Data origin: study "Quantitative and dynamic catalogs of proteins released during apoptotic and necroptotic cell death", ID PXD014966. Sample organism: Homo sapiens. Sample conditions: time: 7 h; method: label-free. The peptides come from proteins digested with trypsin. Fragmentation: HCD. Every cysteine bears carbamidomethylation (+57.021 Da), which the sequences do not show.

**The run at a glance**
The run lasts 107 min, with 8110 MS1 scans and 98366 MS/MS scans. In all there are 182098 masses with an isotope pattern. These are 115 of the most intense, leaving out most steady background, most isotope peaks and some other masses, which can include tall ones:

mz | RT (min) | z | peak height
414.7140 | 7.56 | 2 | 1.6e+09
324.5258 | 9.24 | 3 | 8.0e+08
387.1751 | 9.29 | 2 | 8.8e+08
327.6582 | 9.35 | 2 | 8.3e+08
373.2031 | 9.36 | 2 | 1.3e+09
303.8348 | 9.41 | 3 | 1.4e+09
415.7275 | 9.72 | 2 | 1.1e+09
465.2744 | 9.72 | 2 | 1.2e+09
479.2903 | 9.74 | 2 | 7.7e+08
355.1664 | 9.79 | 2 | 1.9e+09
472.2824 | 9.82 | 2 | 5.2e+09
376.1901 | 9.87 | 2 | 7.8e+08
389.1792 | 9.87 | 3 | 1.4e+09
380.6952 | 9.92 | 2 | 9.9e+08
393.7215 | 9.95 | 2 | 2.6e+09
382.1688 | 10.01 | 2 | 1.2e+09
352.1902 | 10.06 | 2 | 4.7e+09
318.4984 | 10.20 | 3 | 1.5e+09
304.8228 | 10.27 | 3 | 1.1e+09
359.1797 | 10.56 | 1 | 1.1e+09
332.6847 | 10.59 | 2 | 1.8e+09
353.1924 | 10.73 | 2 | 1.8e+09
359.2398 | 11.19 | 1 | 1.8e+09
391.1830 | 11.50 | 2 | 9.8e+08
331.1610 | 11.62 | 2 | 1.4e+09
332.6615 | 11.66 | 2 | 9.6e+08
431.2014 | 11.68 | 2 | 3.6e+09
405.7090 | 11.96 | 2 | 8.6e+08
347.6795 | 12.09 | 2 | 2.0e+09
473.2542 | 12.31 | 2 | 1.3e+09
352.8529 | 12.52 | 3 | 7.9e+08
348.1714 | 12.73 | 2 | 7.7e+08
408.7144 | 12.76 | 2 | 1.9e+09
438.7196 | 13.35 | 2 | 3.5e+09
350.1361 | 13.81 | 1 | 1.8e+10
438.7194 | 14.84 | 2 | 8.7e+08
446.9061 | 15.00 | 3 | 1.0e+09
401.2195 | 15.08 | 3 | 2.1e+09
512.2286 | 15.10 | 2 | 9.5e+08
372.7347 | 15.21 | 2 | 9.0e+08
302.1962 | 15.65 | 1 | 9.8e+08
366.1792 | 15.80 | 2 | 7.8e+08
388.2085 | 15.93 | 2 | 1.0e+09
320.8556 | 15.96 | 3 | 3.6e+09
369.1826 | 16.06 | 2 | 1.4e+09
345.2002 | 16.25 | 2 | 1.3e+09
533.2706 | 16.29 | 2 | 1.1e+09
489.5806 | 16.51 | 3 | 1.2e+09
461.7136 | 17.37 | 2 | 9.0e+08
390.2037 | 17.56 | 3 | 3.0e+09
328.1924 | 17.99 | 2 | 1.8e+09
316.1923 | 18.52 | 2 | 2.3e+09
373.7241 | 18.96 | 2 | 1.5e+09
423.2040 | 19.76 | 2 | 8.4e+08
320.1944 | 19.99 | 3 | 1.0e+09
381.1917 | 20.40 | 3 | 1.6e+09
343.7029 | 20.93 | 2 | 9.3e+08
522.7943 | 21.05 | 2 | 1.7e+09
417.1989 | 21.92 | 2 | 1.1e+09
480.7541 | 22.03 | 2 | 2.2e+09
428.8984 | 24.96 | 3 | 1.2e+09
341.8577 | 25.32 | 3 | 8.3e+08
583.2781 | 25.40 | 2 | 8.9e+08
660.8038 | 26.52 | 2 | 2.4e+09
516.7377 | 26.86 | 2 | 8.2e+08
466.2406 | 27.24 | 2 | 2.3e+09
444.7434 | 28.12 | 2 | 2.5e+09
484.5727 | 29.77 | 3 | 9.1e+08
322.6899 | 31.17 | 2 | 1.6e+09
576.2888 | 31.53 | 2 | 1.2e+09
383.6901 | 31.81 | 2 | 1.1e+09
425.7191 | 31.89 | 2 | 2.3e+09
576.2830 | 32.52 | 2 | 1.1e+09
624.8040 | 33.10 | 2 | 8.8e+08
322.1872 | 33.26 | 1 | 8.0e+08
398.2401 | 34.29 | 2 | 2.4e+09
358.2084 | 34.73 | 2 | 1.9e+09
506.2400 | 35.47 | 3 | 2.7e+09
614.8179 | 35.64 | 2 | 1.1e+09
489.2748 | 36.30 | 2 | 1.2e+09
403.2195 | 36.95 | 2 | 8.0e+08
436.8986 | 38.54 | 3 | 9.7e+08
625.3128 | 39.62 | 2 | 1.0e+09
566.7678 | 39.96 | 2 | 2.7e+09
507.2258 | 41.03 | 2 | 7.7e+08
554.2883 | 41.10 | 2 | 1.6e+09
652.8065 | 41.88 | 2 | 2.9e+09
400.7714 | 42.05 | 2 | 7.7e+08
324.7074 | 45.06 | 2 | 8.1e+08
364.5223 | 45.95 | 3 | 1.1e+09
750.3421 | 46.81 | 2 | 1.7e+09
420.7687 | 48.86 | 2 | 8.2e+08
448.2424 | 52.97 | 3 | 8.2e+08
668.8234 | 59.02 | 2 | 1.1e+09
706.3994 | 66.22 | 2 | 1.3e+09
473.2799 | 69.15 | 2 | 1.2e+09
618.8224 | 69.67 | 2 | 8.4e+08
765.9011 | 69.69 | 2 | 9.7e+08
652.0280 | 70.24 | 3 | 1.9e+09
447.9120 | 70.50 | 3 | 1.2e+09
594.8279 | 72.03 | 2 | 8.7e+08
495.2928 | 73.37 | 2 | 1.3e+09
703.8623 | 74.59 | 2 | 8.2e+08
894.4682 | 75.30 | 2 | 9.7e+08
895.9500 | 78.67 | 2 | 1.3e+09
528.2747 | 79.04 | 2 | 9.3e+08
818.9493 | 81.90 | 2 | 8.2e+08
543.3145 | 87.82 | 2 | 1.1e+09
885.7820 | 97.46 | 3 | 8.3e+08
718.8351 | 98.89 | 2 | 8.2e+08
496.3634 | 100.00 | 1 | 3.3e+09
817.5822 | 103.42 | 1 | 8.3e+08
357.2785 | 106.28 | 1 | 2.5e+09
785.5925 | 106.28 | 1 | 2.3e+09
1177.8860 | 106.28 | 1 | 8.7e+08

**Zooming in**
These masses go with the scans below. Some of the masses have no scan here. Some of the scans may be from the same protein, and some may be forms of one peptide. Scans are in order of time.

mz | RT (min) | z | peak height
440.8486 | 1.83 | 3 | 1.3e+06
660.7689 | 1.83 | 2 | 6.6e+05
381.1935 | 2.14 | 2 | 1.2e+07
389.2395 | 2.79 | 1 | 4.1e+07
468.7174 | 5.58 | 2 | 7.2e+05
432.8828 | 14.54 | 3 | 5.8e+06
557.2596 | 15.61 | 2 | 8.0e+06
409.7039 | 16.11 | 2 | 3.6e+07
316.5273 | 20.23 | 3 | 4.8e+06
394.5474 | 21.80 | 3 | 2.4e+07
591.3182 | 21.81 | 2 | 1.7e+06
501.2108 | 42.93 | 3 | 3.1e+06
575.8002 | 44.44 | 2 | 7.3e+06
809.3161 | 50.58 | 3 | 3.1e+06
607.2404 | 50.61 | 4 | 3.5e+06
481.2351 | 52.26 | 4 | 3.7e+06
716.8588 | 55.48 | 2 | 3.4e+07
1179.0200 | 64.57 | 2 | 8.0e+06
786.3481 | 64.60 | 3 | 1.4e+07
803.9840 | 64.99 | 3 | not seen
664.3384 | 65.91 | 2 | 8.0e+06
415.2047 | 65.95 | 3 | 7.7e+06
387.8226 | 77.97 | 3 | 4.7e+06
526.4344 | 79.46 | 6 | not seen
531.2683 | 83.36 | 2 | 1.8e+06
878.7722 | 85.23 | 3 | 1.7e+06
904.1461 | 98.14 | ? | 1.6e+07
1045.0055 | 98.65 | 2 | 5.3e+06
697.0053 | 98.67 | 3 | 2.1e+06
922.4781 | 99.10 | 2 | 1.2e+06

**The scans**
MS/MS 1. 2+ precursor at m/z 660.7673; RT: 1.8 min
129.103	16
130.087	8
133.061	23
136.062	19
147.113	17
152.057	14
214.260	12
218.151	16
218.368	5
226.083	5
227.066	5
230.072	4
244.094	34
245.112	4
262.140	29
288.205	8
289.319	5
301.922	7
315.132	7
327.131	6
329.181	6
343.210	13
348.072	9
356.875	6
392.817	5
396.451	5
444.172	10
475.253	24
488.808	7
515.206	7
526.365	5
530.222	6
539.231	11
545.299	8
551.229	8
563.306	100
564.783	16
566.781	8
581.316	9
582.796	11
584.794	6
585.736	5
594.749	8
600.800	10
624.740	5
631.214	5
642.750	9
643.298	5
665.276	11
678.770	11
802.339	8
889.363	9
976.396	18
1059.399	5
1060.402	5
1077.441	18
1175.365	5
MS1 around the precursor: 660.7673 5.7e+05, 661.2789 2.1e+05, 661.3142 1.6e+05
Marked peaks:
147.11: y1 +K
262.14: y2 +D
551.23: y5 +SSD
665.28: y6 +N
802.34: y7 +H
889.36: y8 +S
976.40: y9 +S
1077.44: y10 +T
539.23: y10(2+)
244.09: b2 +DQ
1059.40: b10
129.10: y1-H2O
130.09: y1-NH3
245.11: y2-NH3
1060.40: y10-NH3
530.22: y10-H2O(2+)
594.75: y11-NH3(2+)
226.08: b2-H2O
227.07: b2-NH3
327.13: b3-H2O
Peptide call: DQTSSHNSSDDK - 0.99
Source protein: Cytokine-like nuclear factor N-PAC (GLYR1, Q49A26)

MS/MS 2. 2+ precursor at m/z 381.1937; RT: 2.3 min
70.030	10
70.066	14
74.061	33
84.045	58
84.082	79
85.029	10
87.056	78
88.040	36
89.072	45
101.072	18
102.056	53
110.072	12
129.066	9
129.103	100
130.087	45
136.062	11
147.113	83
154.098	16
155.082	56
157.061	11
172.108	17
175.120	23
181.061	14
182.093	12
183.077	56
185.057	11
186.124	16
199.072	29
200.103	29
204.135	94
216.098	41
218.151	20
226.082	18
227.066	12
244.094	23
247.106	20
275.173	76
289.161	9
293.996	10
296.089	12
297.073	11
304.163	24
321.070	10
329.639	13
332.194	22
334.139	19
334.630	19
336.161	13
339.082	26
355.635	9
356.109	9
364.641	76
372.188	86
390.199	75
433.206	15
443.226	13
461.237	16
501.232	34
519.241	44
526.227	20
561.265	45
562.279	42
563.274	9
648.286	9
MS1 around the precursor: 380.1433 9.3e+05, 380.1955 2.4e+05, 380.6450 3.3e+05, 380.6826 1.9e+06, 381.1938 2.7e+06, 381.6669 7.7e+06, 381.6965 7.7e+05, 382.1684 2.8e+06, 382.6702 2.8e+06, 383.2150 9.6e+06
Marked peaks:
147.11: y1 +K
218.15: y2 +A
332.19: y3 +N
461.24: y4 +E
562.28: y5 +T
200.10: b2 +QA
129.10: y1-H2O
130.09: y1-NH3
443.23: y4-H2O
182.09: b2-H2O
183.08: b2-NH3
526.23: b5-H2O
101.07: a1
172.11: a2
372.19: parent-H2O(2+)
74.06: immonium T
84.05: immonium E-H2O
84.08: immonium K-NH3
87.06: immonium N
102.06: immonium E
Peptide call: QATENAK - 0.99
Source protein: Elongation factor 1-gamma (EEF1G, P26641)

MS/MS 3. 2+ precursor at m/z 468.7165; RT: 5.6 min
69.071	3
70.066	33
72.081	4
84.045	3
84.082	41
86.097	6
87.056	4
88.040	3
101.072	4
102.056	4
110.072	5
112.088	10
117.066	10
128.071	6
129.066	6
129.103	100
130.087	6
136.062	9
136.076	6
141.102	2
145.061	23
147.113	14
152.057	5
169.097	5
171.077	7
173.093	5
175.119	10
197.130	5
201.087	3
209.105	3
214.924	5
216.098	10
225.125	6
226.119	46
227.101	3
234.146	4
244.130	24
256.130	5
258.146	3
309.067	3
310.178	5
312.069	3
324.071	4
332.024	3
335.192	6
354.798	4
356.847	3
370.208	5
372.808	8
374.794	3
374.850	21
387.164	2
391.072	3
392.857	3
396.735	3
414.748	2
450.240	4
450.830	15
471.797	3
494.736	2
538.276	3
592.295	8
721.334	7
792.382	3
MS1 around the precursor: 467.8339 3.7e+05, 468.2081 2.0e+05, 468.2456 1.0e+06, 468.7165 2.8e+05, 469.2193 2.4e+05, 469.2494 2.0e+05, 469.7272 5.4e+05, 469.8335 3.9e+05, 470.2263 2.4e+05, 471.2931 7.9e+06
Marked peaks:
147.11: y1 +K
234.15: y2 +S
335.19: y3 +T
592.30: y5 +EQ
721.33: y6 +E
792.38: y7 +A
145.06: b2 +SG
216.10: b3 +A
129.10: y1-H2O
130.09: y1-NH3
117.07: a2
84.05: immonium E-H2O
84.08: immonium K-NH3
101.07: immonium Q
102.06: immonium E
Peptide call: SGAEEQTSK - 0.99
Source protein: Trans-Golgi network integral membrane protein 2 (TGOLN2, O43493)

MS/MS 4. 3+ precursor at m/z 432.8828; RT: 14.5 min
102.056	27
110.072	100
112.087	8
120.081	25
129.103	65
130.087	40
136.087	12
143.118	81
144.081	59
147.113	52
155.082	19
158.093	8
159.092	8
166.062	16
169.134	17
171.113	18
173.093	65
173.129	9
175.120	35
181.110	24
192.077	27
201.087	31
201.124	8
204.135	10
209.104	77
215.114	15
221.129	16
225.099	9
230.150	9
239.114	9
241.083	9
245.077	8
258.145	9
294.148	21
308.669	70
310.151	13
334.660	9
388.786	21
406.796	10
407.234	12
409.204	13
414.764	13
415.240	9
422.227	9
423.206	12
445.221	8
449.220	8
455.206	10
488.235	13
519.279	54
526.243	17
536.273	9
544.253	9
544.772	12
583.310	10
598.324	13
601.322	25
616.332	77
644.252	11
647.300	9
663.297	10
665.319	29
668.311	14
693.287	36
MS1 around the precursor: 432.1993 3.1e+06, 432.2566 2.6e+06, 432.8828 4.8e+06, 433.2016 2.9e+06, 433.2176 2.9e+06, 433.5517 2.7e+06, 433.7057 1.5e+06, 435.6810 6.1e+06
Marked peaks:
147.11: y1 +K
422.23: y4 +SST
519.28: y5 +P
616.33: y6 +P
308.67: y6(2+)
544.77: y10(2+)
409.20: y11(3+) +H
209.10: b2 +AH
310.15: b3 +T
544.25: b5 +FS
129.10: y1-H2O
130.09: y1-NH3
230.15: y2-H2O
598.32: y6-H2O
526.24: b5-H2O
663.30: b6-H2O
181.11: a2
225.10: internal SH
239.11: internal HT
110.07: immonium H
120.08: immonium F
Peptide call: AHTFSHPPSSTK - 0.99
Source protein: TBC1 domain family member 4 (TBC1D4, O60343)

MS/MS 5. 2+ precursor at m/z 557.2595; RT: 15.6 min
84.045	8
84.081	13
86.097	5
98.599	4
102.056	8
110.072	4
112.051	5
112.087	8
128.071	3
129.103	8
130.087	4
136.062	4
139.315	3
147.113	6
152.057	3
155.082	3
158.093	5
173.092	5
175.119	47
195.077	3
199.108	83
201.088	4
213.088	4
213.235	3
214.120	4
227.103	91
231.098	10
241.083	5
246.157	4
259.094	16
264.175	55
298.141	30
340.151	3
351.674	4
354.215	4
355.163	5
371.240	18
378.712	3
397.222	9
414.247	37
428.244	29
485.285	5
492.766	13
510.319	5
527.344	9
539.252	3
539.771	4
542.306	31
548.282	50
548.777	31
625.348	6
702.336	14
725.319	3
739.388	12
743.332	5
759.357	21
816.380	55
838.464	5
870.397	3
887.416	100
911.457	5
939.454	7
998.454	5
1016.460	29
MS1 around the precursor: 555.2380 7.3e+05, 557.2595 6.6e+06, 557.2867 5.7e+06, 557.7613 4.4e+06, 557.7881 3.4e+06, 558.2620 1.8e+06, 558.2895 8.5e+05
Marked peaks:
175.12: y1 +R
246.16: y2 +A
414.25: y4 +PA
485.29: y5 +A
542.31: y6 +G
702.34: y7 +C
351.67: y7(2+)
759.36: y8 +G
816.38: y9 +G
887.42: y10 +A
1016.46: y11 +E
227.10: b2 +PE
298.14: b3 +A
355.16: b4 +G
158.09: y1-NH3
397.22: y4-NH3
870.40: y10-NH3
998.45: y11-H2O
199.11: a2
173.09: internal EA-CO
201.09: internal EA
84.05: immonium E-H2O
102.06: immonium E
112.09: immonium R-NH3
Peptide call: PEAGGCGAPAAR - 0.99
Source protein: TBC1 domain family member 4 (TBC1D4, O60343)

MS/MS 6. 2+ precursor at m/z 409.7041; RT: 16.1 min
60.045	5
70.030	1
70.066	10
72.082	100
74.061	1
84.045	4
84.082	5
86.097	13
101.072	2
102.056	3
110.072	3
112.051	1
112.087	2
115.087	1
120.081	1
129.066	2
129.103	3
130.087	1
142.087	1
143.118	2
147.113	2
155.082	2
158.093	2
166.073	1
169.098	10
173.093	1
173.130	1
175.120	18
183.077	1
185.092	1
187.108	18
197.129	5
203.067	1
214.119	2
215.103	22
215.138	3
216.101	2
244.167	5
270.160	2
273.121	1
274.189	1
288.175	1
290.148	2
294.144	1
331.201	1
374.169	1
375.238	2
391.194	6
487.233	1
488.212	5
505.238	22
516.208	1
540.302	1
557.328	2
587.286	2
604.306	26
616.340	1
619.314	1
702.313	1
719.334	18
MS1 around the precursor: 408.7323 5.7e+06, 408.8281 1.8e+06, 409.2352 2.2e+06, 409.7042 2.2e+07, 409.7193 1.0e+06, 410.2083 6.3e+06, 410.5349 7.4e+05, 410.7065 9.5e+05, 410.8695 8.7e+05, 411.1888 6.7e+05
Marked peaks:
175.12: y1 +R
290.15: y2 +D
391.19: y3 +T
505.24: y4 +N
604.31: y5 +V
719.33: y6 +D
215.10: b2 +VD
158.09: y1-NH3
273.12: y2-NH3
374.17: y3-NH3
488.21: y4-NH3
294.14: y5-NH3(2+)
702.31: y6-NH3
187.11: a2
214.12: internal VN
72.08: immonium V
74.06: immonium T
112.09: immonium R-NH3
Peptide call: VDVNTDR - 0.99
Source protein: 45 kDa calcium-binding protein (SDF4, Q9BRK5)

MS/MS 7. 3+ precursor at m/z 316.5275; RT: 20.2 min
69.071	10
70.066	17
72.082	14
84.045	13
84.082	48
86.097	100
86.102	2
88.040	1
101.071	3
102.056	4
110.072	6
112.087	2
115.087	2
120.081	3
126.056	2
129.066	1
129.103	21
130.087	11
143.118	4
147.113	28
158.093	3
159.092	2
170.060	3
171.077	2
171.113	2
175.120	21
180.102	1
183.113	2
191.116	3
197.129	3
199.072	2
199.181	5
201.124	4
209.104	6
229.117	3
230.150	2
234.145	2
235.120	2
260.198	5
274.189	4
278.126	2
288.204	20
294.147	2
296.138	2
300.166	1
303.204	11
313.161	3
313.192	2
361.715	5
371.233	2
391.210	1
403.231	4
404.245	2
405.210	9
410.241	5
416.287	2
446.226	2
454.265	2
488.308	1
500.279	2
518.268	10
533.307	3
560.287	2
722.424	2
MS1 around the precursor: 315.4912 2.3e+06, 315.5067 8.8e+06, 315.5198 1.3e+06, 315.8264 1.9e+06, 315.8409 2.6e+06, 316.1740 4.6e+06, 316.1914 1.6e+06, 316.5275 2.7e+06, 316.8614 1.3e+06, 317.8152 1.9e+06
Marked peaks:
147.11: y1 +K
260.20: y2 +L
488.31: y4 +VE
313.19: y5(2+) +H
722.42: y6 +P
361.72: y6(2+)
410.24: y7(2+) +P
129.10: y1-H2O
130.09: y1-NH3
371.23: y3-H2O
201.12: internal VE-CO
229.12: internal VE
235.12: internal PH
560.29: internal PPHVE
70.07: immonium P
72.08: immonium V
84.05: immonium E-H2O
84.08: immonium K-NH3
86.10: immonium L/I
102.06: immonium E
110.07: immonium H
Peptide call: KPPHVELK - 0.99
Source protein: Testis-expressed protein 2 (TEX2, Q8IWB9)

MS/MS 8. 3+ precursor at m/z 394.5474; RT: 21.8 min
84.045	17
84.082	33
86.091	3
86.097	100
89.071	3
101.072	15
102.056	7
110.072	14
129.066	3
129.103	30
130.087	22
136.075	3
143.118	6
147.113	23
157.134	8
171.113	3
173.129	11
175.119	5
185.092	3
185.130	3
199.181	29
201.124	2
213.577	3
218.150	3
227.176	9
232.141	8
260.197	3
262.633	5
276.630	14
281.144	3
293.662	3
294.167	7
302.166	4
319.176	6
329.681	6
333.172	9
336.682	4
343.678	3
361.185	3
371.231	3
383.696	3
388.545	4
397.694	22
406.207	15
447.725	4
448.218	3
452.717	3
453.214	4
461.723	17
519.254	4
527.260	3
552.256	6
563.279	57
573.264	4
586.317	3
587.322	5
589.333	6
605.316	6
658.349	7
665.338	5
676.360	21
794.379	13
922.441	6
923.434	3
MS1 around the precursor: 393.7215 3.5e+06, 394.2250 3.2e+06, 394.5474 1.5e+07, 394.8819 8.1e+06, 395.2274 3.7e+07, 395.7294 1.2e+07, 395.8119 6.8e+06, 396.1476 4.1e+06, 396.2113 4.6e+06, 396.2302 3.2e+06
Marked peaks:
147.11: y1 +K
260.20: y2 +L
294.17: b2 +HR
552.26: b4 +EE
276.63: b4(2+)
665.34: b5 +L
333.17: b5(2+)
794.38: b6 +E
397.69: b6(2+)
922.44: b7 +Q
461.72: b7(2+)
129.10: y1-H2O
130.09: y1-NH3
371.23: y3-NH3
452.72: b7-H2O(2+)
453.21: b7-NH3(2+)
388.55: parent-H2O(3+)
84.05: immonium E-H2O
84.08: immonium K-NH3
86.10: immonium L/I
101.07: immonium Q
102.06: immonium E
110.07: immonium H
Peptide call: HREELEQLK - 0.99
Source protein: Deubiquitinase OTUD6B (OTUD6B, Q8N6M0)

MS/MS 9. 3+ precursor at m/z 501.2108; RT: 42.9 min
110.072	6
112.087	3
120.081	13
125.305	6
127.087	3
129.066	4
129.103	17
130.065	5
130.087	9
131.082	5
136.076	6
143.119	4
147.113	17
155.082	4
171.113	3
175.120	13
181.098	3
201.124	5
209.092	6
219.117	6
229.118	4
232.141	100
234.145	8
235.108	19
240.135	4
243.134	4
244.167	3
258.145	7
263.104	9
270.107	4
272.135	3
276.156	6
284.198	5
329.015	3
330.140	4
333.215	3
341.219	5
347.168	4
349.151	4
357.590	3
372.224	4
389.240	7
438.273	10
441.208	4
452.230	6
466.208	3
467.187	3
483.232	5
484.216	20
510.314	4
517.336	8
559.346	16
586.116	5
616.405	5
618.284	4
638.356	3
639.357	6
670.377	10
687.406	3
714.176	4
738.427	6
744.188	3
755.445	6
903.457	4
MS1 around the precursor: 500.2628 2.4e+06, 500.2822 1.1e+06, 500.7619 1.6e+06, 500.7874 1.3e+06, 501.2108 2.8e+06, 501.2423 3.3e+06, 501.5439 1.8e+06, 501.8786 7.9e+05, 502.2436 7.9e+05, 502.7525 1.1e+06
Marked peaks:
147.11: y1 +K
276.16: y2 +E
389.24: y3 +L
559.35: y5 +GL
687.41: y6 +Q
129.07: b2 +AG
744.19: b7
129.10: y1-H2O
130.09: y1-NH3
258.15: y2-H2O
670.38: y6-NH3
Peptide call: AGM[Oxidation]SAEQAQGLLEK with an iron(III) ion in place of three protons (+52.911 Da) (unlocalised) - 0.90
Source protein: Glutathione S-transferase kappa 1 (GSTK1, Q9Y2Q3)

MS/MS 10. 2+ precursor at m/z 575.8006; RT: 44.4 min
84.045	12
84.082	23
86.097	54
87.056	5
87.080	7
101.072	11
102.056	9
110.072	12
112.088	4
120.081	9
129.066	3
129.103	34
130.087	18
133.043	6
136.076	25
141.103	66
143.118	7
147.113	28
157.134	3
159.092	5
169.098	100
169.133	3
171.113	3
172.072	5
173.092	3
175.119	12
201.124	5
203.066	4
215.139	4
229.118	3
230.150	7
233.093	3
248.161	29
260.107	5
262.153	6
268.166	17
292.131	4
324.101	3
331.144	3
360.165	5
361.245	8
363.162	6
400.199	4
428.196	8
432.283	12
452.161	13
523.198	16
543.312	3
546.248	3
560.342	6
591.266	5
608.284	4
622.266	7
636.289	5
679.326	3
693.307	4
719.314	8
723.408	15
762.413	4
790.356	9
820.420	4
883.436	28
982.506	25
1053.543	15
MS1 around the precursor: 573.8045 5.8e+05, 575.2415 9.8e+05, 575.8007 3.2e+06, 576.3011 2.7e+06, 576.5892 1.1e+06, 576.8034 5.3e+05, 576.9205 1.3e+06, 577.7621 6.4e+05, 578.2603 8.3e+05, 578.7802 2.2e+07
Marked peaks:
147.11: y1 +K
248.16: y2 +T
361.25: y3 +I
432.28: y4 +A
560.34: y5 +Q
723.41: y6 +Y
883.44: y7 +C
982.51: y8 +V
1053.54: y9 +A
169.10: b2 +PA
268.17: b3 +V
428.20: b4 +C
591.27: b5 +Y
719.31: b6 +Q
790.36: b7 +A
129.10: y1-H2O
130.09: y1-NH3
230.15: y2-H2O
543.31: y5-NH3
141.10: a2
400.20: a4
143.12: internal AV-CO
171.11: internal AV
215.14: internal IT
260.11: internal VC
292.13: internal YQ
324.10: internal CY
331.14: internal AVC
452.16: internal CYQ
523.20: internal CYQA
84.05: immonium Q-NH3
84.08: immonium K-NH3
86.10: immonium L/I
101.07: immonium Q
133.04: immonium C(cam)
136.08: immonium Y
Peptide call: PAVCYQAITK - 0.99
Source protein: Cytokine-like nuclear factor N-PAC (GLYR1, Q49A26)

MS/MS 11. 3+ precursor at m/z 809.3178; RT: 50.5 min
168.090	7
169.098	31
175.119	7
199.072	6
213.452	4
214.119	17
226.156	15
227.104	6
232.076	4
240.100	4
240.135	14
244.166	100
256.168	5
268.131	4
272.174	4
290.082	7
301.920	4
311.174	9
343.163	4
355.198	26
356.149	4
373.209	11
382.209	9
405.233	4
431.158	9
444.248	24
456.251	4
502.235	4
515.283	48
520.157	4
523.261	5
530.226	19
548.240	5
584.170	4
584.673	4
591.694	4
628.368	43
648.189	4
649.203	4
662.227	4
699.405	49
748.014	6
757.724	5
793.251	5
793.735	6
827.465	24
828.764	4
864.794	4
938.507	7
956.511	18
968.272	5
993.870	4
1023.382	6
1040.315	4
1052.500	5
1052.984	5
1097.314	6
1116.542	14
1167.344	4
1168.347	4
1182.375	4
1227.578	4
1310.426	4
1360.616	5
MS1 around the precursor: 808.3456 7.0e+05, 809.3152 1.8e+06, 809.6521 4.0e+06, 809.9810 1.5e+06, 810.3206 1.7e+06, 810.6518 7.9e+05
Marked peaks:
244.17: y2 +PK
373.21: y3 +E
444.25: y4 +A
515.28: y5 +A
628.37: y6 +L
699.41: y7 +A
827.47: y8 +Q
956.51: y9 +E
1116.54: y10 +C
1360.62: y12 +DE
214.12: b3 +AAA
311.17: b4 +P
382.21: b5 +A
226.16: y2-H2O
355.20: y3-H2O
405.23: y8-H2O(2+)
938.51: y9-H2O
1227.58: y11-H2O
169.10: internal AP
227.10: internal EP
240.14: internal AAP
256.17: internal ALA
290.08: internal EC
Peptide call: AAAPAPEEEM[Oxidation]DECEQALAAEPK and an iron(III) ion in place of three protons (+52.911 Da), position not fixed by the fragments - 0.90
Source protein: Elongation factor 1-gamma (EEF1G, P26641)

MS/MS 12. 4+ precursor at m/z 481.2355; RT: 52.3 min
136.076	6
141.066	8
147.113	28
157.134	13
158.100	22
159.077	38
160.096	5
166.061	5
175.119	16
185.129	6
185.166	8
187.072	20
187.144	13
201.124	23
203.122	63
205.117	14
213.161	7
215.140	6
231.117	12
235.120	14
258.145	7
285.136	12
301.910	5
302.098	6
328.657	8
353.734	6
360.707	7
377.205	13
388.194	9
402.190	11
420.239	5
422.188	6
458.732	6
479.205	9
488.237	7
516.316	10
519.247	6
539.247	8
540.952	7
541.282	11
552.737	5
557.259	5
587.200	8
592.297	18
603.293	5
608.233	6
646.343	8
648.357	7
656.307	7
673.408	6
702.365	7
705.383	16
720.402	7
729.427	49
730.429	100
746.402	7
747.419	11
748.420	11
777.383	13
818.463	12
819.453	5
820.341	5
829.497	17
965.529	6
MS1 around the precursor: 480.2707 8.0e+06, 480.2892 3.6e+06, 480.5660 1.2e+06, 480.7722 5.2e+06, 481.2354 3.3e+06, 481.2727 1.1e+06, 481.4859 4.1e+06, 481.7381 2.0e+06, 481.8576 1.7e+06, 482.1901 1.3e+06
Marked peaks:
147.11: y1 +K
377.21: y3 +TE
592.30: y5 +SQ
705.38: y6 +L
818.46: y7 +L
965.53: y8 +F
540.95: y13(3+)
187.07: b2 +DA
302.10: b3 +D
820.34: b7
479.21: b8(2+) +H
552.74: b9(2+) +F
258.15: y2-H2O
488.24: y4-NH3
159.08: a2
519.25: internal PHFH
656.31: internal PHFHH
541.28: y13(3+) 13C
Peptide call: DADPHFHHFLLSQTEK - 0.99
Source protein: Cytokine-like nuclear factor N-PAC (GLYR1, Q49A26)

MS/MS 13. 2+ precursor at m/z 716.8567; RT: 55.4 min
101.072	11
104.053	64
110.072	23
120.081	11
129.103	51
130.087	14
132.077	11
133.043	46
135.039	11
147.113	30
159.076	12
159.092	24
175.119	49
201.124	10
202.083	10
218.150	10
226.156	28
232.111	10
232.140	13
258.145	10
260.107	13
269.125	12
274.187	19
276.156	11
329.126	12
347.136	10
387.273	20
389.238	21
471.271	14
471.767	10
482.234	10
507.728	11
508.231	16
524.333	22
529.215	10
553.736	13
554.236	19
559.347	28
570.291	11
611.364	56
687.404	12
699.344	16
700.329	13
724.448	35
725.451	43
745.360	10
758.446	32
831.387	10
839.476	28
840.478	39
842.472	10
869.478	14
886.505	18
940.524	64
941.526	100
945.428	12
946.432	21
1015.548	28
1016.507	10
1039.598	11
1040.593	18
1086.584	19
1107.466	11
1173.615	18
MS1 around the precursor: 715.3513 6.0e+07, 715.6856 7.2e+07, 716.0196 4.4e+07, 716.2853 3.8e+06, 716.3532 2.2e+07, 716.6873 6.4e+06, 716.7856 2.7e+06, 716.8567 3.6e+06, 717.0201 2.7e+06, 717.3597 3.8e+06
Relative to scan 9, this peptide measures about 68.91 Da lighter. Shared peaks include scan 9's y1, y2, y3, y5 and y6.
Marked peaks:
147.11: y1 +K
276.16: y2 +E
389.24: y3 +L
559.35: y5 +GL
687.40: y6 +Q
758.45: y7 +A
886.51: y8 +Q
1015.55: y9 +E
1086.58: y10 +A
1173.62: y11 +S
260.11: b3 +AGM
347.14: b4 +S
129.10: y1-H2O
130.09: y1-NH3
258.15: y2-H2O
869.48: y8-NH3
329.13: b4-H2O
529.22: b6-H2O
101.07: a2
232.11: a3
104.05: immonium M
Peptide call: AGMSAEQAQGLLEK - 0.99
Source protein: Glutathione S-transferase kappa 1 (GSTK1, Q9Y2Q3)
Looks chimeric with: KPTDGASSSNCVTDISHLVR, charge 3, m/z 715.35; its peaks: y1 175.12, b2 226.16, y2 274.19, y3 387.27, y4 524.33, b6 570.29, y5 611.36, y6 724.45, b9 831.39, y7 839.48, y8 940.52, b10 945.43, y9 1039.60

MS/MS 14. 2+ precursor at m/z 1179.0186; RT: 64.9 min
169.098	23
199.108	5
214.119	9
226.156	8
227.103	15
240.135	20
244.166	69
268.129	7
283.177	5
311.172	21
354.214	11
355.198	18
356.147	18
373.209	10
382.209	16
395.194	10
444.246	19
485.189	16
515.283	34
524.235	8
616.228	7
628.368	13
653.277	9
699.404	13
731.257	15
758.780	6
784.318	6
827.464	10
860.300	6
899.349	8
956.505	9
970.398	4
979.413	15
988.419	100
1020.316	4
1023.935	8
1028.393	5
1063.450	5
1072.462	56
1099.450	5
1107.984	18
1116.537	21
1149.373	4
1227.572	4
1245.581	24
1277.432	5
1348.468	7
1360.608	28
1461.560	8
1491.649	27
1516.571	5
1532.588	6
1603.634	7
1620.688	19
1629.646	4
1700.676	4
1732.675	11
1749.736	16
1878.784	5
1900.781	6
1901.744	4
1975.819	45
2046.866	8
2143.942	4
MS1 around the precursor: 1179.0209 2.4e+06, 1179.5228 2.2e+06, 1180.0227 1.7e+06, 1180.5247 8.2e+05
Against scan 11, the neutral mass is about 68.91 Da lighter. The peaks in common include scan 11's y4, y5, y6, y7, y8, y9, y10 and y12.
Marked peaks:
244.17: y2 +PK
373.21: y3 +E
444.25: y4 +A
515.28: y5 +A
628.37: y6 +L
699.40: y7 +A
827.46: y8 +Q
956.51: y9 +E
1116.54: y10 +C
1245.58: y11 +E
1360.61: y12 +D
1491.65: y13 +M
1620.69: y14 +E
1749.74: y15 +E
1878.78: y16 +E
1975.82: y17 +P
988.42: y17(2+)
2046.87: y18 +A
1023.94: y18(2+)
1072.46: y19(2+) +P
1107.98: y20(2+) +A
214.12: b3 +AAA
311.17: b4 +P
382.21: b5 +A
226.16: y2-H2O
355.20: y3-H2O
1227.57: y11-H2O
1063.45: y19-H2O(2+)
979.41: b10-H2O
283.18: a4
354.21: a5
169.10: internal AP
199.11: internal PE-CO
227.10: internal PE
240.14: internal AAP
356.15: internal PEE
395.19: internal PAPE
485.19: internal PEEE
524.24: internal PAPEE
616.23: internal PEEEM
653.28: internal PAPEEE
731.26: internal PEEEMD
Peptide call: AAAPAPEEEMDECEQALAAEPK - 0.99
Source protein: Elongation factor 1-gamma (EEF1G, P26641)

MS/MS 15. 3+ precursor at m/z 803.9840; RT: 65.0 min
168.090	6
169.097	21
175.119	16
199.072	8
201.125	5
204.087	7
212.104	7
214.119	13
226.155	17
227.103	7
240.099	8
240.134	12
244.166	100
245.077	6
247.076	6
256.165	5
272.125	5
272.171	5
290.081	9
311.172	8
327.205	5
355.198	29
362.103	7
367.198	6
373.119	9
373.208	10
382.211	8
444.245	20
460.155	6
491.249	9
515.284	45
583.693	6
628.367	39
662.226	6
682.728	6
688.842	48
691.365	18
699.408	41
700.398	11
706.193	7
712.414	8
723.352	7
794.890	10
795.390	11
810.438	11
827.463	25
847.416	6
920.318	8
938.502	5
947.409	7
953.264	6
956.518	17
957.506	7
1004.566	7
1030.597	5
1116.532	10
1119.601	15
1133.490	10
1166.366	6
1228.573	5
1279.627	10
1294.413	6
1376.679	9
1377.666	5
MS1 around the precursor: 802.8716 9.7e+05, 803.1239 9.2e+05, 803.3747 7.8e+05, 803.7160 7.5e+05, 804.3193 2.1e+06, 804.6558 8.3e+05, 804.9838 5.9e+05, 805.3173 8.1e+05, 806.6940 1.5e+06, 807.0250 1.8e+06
Against scan 11, the neutral mass is about 16.00 Da lighter. Shared peaks include scan 11's y2, y3, y4, y5, y6, y7, y8 and y10.
Marked peaks:
244.17: y2 +PK
373.21: y3 +E
444.25: y4 +A
515.28: y5 +A
628.37: y6 +L
699.41: y7 +A
827.46: y8 +Q
1116.53: y10 +CE
214.12: b3 +AAA
311.17: b4 +P
382.21: b5 +A
1294.41: b12
226.16: y2-H2O
355.20: y3-H2O
810.44: y8-NH3
938.50: y9-H2O
169.10: internal AP
227.10: internal EP
240.13: internal AAP
245.08: internal DE
247.08: internal MD
256.17: internal ALA
272.13: internal AAE
290.08: internal EC
327.21: internal ALAA
706.19: internal PAPE[Cation:Fe]EE
Peptide call: AAAPAPEEEMDECEQALAAEPK, carrying an iron(III) ion in place of three protons (+52.911 Da) at an undetermined site - 0.90
Source protein: Elongation factor 1-gamma (EEF1G, P26641)

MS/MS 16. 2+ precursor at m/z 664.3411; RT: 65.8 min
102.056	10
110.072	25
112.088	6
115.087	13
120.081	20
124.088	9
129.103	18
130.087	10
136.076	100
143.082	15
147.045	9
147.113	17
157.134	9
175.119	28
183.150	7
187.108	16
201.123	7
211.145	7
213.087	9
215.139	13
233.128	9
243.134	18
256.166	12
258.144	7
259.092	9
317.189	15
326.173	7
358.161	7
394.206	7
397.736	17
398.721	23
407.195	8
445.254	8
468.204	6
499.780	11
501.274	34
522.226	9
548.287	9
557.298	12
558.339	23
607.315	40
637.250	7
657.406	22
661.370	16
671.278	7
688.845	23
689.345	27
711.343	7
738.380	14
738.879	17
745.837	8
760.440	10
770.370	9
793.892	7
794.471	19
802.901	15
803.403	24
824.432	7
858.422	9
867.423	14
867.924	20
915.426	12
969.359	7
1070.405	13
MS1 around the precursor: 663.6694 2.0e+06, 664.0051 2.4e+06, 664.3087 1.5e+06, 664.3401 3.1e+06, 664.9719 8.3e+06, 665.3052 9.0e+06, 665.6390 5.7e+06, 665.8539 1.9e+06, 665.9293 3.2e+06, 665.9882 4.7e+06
Marked peaks:
175.12: y1 +R
445.25: y4 +NVG
558.34: y5 +I
657.41: y6 +V
794.47: y7 +H
397.74: y7(2+)
499.78: y9(2+) +GF
557.30: y10(2+) +D
671.28: b6
548.29: y10-H2O(2+)
187.11: a2
110.07: immonium H
112.09: immonium R-NH3
120.08: immonium F
Peptide call: DVDGFHVINVGR - 0.99
Source protein: Bifunctional methylenetetrahydrofolate dehydrogenase/cyclohydrolase, mitochondrial (MTHFD2, P13995)

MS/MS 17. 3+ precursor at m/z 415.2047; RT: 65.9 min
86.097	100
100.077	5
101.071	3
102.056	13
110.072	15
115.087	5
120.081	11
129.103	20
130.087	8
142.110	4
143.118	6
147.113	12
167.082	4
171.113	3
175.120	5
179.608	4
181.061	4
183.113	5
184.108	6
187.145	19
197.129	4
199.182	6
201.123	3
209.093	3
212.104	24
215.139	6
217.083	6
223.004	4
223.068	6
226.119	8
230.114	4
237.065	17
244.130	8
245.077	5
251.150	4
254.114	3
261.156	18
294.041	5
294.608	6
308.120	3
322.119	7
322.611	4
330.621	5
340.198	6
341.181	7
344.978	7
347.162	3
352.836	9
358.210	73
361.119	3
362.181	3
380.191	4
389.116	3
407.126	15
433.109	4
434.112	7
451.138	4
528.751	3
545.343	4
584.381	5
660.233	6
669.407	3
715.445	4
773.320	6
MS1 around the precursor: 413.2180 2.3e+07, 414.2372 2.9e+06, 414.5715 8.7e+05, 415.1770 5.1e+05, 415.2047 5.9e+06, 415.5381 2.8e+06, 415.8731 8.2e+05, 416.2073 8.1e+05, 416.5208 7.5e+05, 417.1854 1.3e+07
Marked peaks:
147.11: y1 +K
261.16: y2 +N
358.21: y3 +P
179.61: y3(2+)
584.38: y5 +LI
433.11: b3 +E[Cation:Fe]LH
660.23: b5 +IN
330.62: b5(2+)
773.32: b6 +L
129.10: y1-H2O
130.09: y1-NH3
244.13: y2-NH3
340.20: y3-H2O
341.18: y3-NH3
184.11: internal PN-CO
212.10: internal PN
251.15: internal LH
86.10: immonium L/I
110.07: immonium H
Peptide call: ELHINLIPNK with an iron(III) ion in place of three protons (+52.911 Da); the site is not settled - 0.90
Source protein: Heat shock protein HSP 90-alpha (HSP90AA1, P07900) (or a close relative)

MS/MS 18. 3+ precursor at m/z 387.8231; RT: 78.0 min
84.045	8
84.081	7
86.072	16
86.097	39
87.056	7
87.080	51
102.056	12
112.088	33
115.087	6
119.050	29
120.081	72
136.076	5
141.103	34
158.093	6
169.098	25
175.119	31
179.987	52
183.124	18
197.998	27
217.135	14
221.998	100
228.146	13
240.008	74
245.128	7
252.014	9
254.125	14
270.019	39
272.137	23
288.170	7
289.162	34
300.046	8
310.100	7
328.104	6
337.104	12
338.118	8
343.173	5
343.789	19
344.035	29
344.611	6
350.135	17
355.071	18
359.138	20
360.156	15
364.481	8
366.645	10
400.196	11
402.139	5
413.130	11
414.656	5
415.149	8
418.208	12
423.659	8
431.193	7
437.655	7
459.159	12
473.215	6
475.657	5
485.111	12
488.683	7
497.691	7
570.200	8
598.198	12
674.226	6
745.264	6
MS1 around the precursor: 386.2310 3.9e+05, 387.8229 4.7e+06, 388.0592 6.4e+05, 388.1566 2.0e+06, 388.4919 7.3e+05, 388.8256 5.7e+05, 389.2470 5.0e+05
Marked peaks:
175.12: y1 +R
289.16: y2 +N
169.10: b2 +AP
431.19: b4 +FD
158.09: y1-NH3
272.14: y2-NH3
141.10: a2
288.17: a3
360.16: internal PFD
86.10: immonium L/I
87.06: immonium N
112.09: immonium R-NH3
120.08: immonium F
Peptide call: APFDLFENR plus an iron(III) ion in place of three protons (+52.911 Da), site not determined - 0.75; other - 0.25
Source protein: Heat shock protein HSP 90-alpha (HSP90AA1, P07900), if the peptide is right

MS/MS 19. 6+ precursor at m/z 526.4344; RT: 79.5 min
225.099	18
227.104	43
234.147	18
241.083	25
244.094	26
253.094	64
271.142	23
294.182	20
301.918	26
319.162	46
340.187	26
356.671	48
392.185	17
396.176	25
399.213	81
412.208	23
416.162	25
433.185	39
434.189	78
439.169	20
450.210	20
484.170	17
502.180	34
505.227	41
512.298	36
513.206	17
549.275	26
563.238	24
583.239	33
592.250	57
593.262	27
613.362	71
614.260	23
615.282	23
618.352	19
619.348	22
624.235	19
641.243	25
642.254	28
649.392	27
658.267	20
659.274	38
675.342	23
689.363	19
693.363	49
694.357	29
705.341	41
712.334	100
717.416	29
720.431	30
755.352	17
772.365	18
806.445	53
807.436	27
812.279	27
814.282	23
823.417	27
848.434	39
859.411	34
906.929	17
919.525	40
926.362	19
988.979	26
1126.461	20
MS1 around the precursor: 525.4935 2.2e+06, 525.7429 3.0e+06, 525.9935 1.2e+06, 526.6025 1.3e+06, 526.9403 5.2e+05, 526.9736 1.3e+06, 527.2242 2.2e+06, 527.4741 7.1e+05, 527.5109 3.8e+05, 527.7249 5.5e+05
Marked peaks:
399.21: y3 +SHR
512.30: y4 +I
988.98: y19(2+)
705.34: y20(3+) +H
271.14: b3 +NVG
Peptide call: NVGMPIAMLLHTDGAHERPGGDATVTISHR - 0.60; other - 0.40
Source protein: Bifunctional methylenetetrahydrofolate dehydrogenase/cyclohydrolase, mitochondrial (MTHFD2, P13995), if the peptide is right

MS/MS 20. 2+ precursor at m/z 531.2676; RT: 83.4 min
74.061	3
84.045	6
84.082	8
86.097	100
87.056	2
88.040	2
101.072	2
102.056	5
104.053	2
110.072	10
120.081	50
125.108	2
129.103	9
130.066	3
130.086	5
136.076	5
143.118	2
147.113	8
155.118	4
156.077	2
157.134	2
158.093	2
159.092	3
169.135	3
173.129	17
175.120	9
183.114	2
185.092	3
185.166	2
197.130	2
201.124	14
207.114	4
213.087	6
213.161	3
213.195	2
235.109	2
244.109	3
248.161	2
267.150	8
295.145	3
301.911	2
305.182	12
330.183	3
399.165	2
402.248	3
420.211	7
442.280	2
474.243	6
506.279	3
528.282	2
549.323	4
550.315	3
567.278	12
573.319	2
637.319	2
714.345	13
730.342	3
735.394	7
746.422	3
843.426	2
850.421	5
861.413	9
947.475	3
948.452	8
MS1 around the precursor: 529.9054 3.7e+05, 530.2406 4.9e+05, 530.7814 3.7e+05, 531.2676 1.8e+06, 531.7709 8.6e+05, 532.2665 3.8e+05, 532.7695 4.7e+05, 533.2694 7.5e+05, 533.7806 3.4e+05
Marked peaks:
147.11: y1 +K
248.16: y2 +T
305.18: y3 +G
420.21: y4 +D
567.28: y5 +F
714.35: y6 +F
861.41: y7 +F
948.45: y8 +S
201.12: b2 +LS
129.10: y1-H2O
130.09: y1-NH3
183.11: b2-H2O
330.18: b3-H2O
173.13: a2
207.11: internal SF-CO
235.11: internal SF
267.15: internal FF-CO
295.15: internal FF
74.06: immonium T
84.08: immonium K-NH3
86.10: immonium L/I
88.04: immonium D
120.08: immonium F
Peptide call: LSFFFDGTK - 0.99
Source protein: NFATC2-interacting protein (NFATC2IP, Q8NCF5)
Looks chimeric with: IPDWFLNR, charge 2, m/z 530.78; its peaks: y1 175.12, y3 402.25, y5 735.39, y6 850.42, y7 947.48

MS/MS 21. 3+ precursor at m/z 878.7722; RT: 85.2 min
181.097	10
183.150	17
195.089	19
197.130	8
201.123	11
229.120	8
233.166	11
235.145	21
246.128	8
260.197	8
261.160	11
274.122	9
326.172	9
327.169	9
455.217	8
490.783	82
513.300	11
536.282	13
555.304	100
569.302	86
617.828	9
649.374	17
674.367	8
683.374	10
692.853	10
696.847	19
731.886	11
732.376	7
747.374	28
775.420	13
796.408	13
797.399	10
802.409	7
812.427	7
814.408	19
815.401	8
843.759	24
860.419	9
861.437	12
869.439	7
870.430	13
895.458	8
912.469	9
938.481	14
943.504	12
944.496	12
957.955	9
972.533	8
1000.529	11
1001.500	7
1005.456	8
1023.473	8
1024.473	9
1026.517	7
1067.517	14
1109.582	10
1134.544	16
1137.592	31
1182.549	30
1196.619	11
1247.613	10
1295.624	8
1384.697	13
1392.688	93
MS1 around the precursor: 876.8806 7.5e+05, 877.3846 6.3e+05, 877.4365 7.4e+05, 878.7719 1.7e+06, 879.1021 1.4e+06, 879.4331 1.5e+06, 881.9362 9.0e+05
Marked peaks: none made
Peptide call: unassigned

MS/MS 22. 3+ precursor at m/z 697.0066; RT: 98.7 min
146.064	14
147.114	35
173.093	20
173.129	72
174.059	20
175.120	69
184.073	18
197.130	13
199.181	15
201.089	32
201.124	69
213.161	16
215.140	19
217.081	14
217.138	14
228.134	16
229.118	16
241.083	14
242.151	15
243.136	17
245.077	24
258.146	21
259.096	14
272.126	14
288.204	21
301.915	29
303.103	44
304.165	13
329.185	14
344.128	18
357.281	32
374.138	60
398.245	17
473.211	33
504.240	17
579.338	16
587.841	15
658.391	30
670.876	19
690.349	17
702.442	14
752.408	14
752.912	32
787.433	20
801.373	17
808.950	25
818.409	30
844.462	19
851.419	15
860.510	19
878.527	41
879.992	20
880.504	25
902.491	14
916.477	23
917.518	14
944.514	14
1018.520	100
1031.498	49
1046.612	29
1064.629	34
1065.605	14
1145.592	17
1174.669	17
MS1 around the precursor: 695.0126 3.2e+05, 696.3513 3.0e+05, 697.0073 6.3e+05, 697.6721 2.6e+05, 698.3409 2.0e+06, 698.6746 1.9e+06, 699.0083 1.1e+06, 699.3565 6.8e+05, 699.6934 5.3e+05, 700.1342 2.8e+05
Marked peaks:
175.12: y1 +R
288.20: y2 +L
658.39: y5 +EQL
787.43: y6 +E
916.48: y7 +E
1031.50: y8 +D
174.06: b1 +[Acetyl]-M
303.10: b2 +E
374.14: b3 +A
473.21: b4 +V
146.06: a1
Peptide call: [Acetyl]-MEAVLTEELDEEEQLLR - 0.99
Source protein: Deubiquitinase OTUD6B (OTUD6B, Q8N6M0)

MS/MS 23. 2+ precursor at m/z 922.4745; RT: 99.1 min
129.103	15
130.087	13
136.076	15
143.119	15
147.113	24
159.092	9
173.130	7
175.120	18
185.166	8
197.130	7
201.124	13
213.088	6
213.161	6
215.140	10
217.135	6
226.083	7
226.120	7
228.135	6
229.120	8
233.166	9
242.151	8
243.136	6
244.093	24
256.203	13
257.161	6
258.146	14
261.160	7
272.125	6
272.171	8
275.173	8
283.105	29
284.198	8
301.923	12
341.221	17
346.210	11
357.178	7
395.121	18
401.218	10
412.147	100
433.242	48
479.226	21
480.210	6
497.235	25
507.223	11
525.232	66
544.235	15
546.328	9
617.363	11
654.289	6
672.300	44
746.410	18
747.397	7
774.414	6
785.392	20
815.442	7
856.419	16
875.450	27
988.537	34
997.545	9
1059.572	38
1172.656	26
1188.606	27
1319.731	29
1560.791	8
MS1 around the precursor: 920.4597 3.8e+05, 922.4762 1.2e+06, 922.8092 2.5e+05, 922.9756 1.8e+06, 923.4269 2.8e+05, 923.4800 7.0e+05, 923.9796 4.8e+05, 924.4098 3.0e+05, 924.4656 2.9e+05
Marked peaks:
147.11: y1 +K
275.17: y2 +Q
346.21: y3 +A
433.24: y4 +S
546.33: y5 +I
617.36: y6 +A
746.41: y7 +E
875.45: y8 +E
988.54: y9 +L
1059.57: y10 +A
1172.66: y11 +L
1319.73: y12 +F
283.11: b3 +[Gln->pyro-Glu]-QGN
412.15: b4 +E
525.23: b5 +I
672.30: b6 +F
785.39: b7 +L
856.42: b8 +A
129.10: y1-H2O
130.09: y1-NH3
257.16: y2-H2O
258.15: y2-NH3
395.12: b4-NH3
507.22: b5-H2O
654.29: b6-H2O
497.24: a5
173.13: internal IS-CO
201.12: internal IS
215.14: internal EI-CO
226.08: internal NE-H2O
233.17: internal IF-CO
243.14: internal EI
244.09: internal NE
261.16: internal IF
357.18: internal NEI
Peptide call: [Gln->pyro-Glu]-QGNEIFLALEEAISAQK - 0.99
Source protein: Docking protein 2 (DOK2, O60496)

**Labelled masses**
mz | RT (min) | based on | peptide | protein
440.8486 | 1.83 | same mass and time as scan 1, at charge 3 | DQTSSHNSSDDK | GLYR1
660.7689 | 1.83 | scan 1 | DQTSSHNSSDDK | GLYR1
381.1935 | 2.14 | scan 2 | QATENAK | EEF1G
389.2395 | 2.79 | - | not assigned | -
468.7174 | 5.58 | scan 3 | SGAEEQTSK | TGOLN2
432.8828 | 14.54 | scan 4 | AHTFSHPPSSTK | TBC1D4
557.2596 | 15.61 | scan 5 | PEAGGCGAPAAR | TBC1D4
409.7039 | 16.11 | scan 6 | VDVNTDR | SDF4
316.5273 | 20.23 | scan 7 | KPPHVELK | TEX2
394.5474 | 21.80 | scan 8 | HREELEQLK | OTUD6B
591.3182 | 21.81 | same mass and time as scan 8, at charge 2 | HREELEQLK | OTUD6B
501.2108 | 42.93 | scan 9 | AGM[Oxidation]SAEQAQGLLEK plus an iron(III) ion in place of three protons (+52.911 Da), site not determined | GSTK1
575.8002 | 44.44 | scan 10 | PAVCYQAITK | GLYR1
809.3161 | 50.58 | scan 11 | AAAPAPEEEM[Oxidation]DECEQALAAEPK + an iron(III) ion in place of three protons (+52.911 Da) (site open) | EEF1G
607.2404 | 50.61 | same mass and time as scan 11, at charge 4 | AAAPAPEEEM[Oxidation]DECEQALAAEPK plus an iron(III) ion in place of three protons (+52.911 Da), site not determined | EEF1G
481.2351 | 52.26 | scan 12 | DADPHFHHFLLSQTEK | GLYR1
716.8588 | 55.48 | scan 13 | AGMSAEQAQGLLEK | GSTK1
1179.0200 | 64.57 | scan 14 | AAAPAPEEEMDECEQALAAEPK | EEF1G
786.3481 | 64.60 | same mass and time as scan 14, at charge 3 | AAAPAPEEEMDECEQALAAEPK | EEF1G
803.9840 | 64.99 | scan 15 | AAAPAPEEEMDECEQALAAEPK and an iron(III) ion in place of three protons (+52.911 Da), position not fixed by the fragments | EEF1G
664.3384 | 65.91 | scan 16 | DVDGFHVINVGR | MTHFD2
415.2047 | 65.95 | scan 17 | ELHINLIPNK with an iron(III) ion in place of three protons (+52.911 Da); the site is not settled | HSP90AA1 (or a close relative)
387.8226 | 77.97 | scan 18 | APFDLFENR + an iron(III) ion in place of three protons (+52.911 Da) (site open) (uncertain) | HSP90AA1, if the peptide is right
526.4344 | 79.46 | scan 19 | NVGMPIAMLLHTDGAHERPGGDATVTISHR (uncertain) | MTHFD2, if the peptide is right
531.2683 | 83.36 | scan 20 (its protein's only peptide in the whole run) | LSFFFDGTK | NFATC2IP (rests on one peptide)
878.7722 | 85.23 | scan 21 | not assigned | -
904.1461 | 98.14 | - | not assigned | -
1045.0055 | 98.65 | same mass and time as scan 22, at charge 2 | [Acetyl]-MEAVLTEELDEEEQLLR | OTUD6B
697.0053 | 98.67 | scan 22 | [Acetyl]-MEAVLTEELDEEEQLLR | OTUD6B
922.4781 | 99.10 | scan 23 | [Gln->pyro-Glu]-QGNEIFLALEEAISAQK | DOK2

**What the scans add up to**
- Scans 1, 10 and 12: 3 peptides of Cytokine-like nuclear factor N-PAC (GLYR1, Q49A26). These scans cover residues 97-108 and 212-237 of its 553 residues.
- Scans 2, 11, 14 and 15: 2 peptides of Elongation factor 1-gamma (EEF1G, P26641). These scans cover residues 126-132 and 254-275 of its 437 residues.
- Scans 4 and 5: 2 peptides of TBC1 domain family member 4 (TBC1D4, O60343). These scans cover residues 69-80 and 640-651 of its 1298 residues.
- Scans 8 and 22: 2 peptides of Deubiquitinase OTUD6B (OTUD6B, Q8N6M0). These scans cover residues 1-17 and 63-71 of its 293 residues.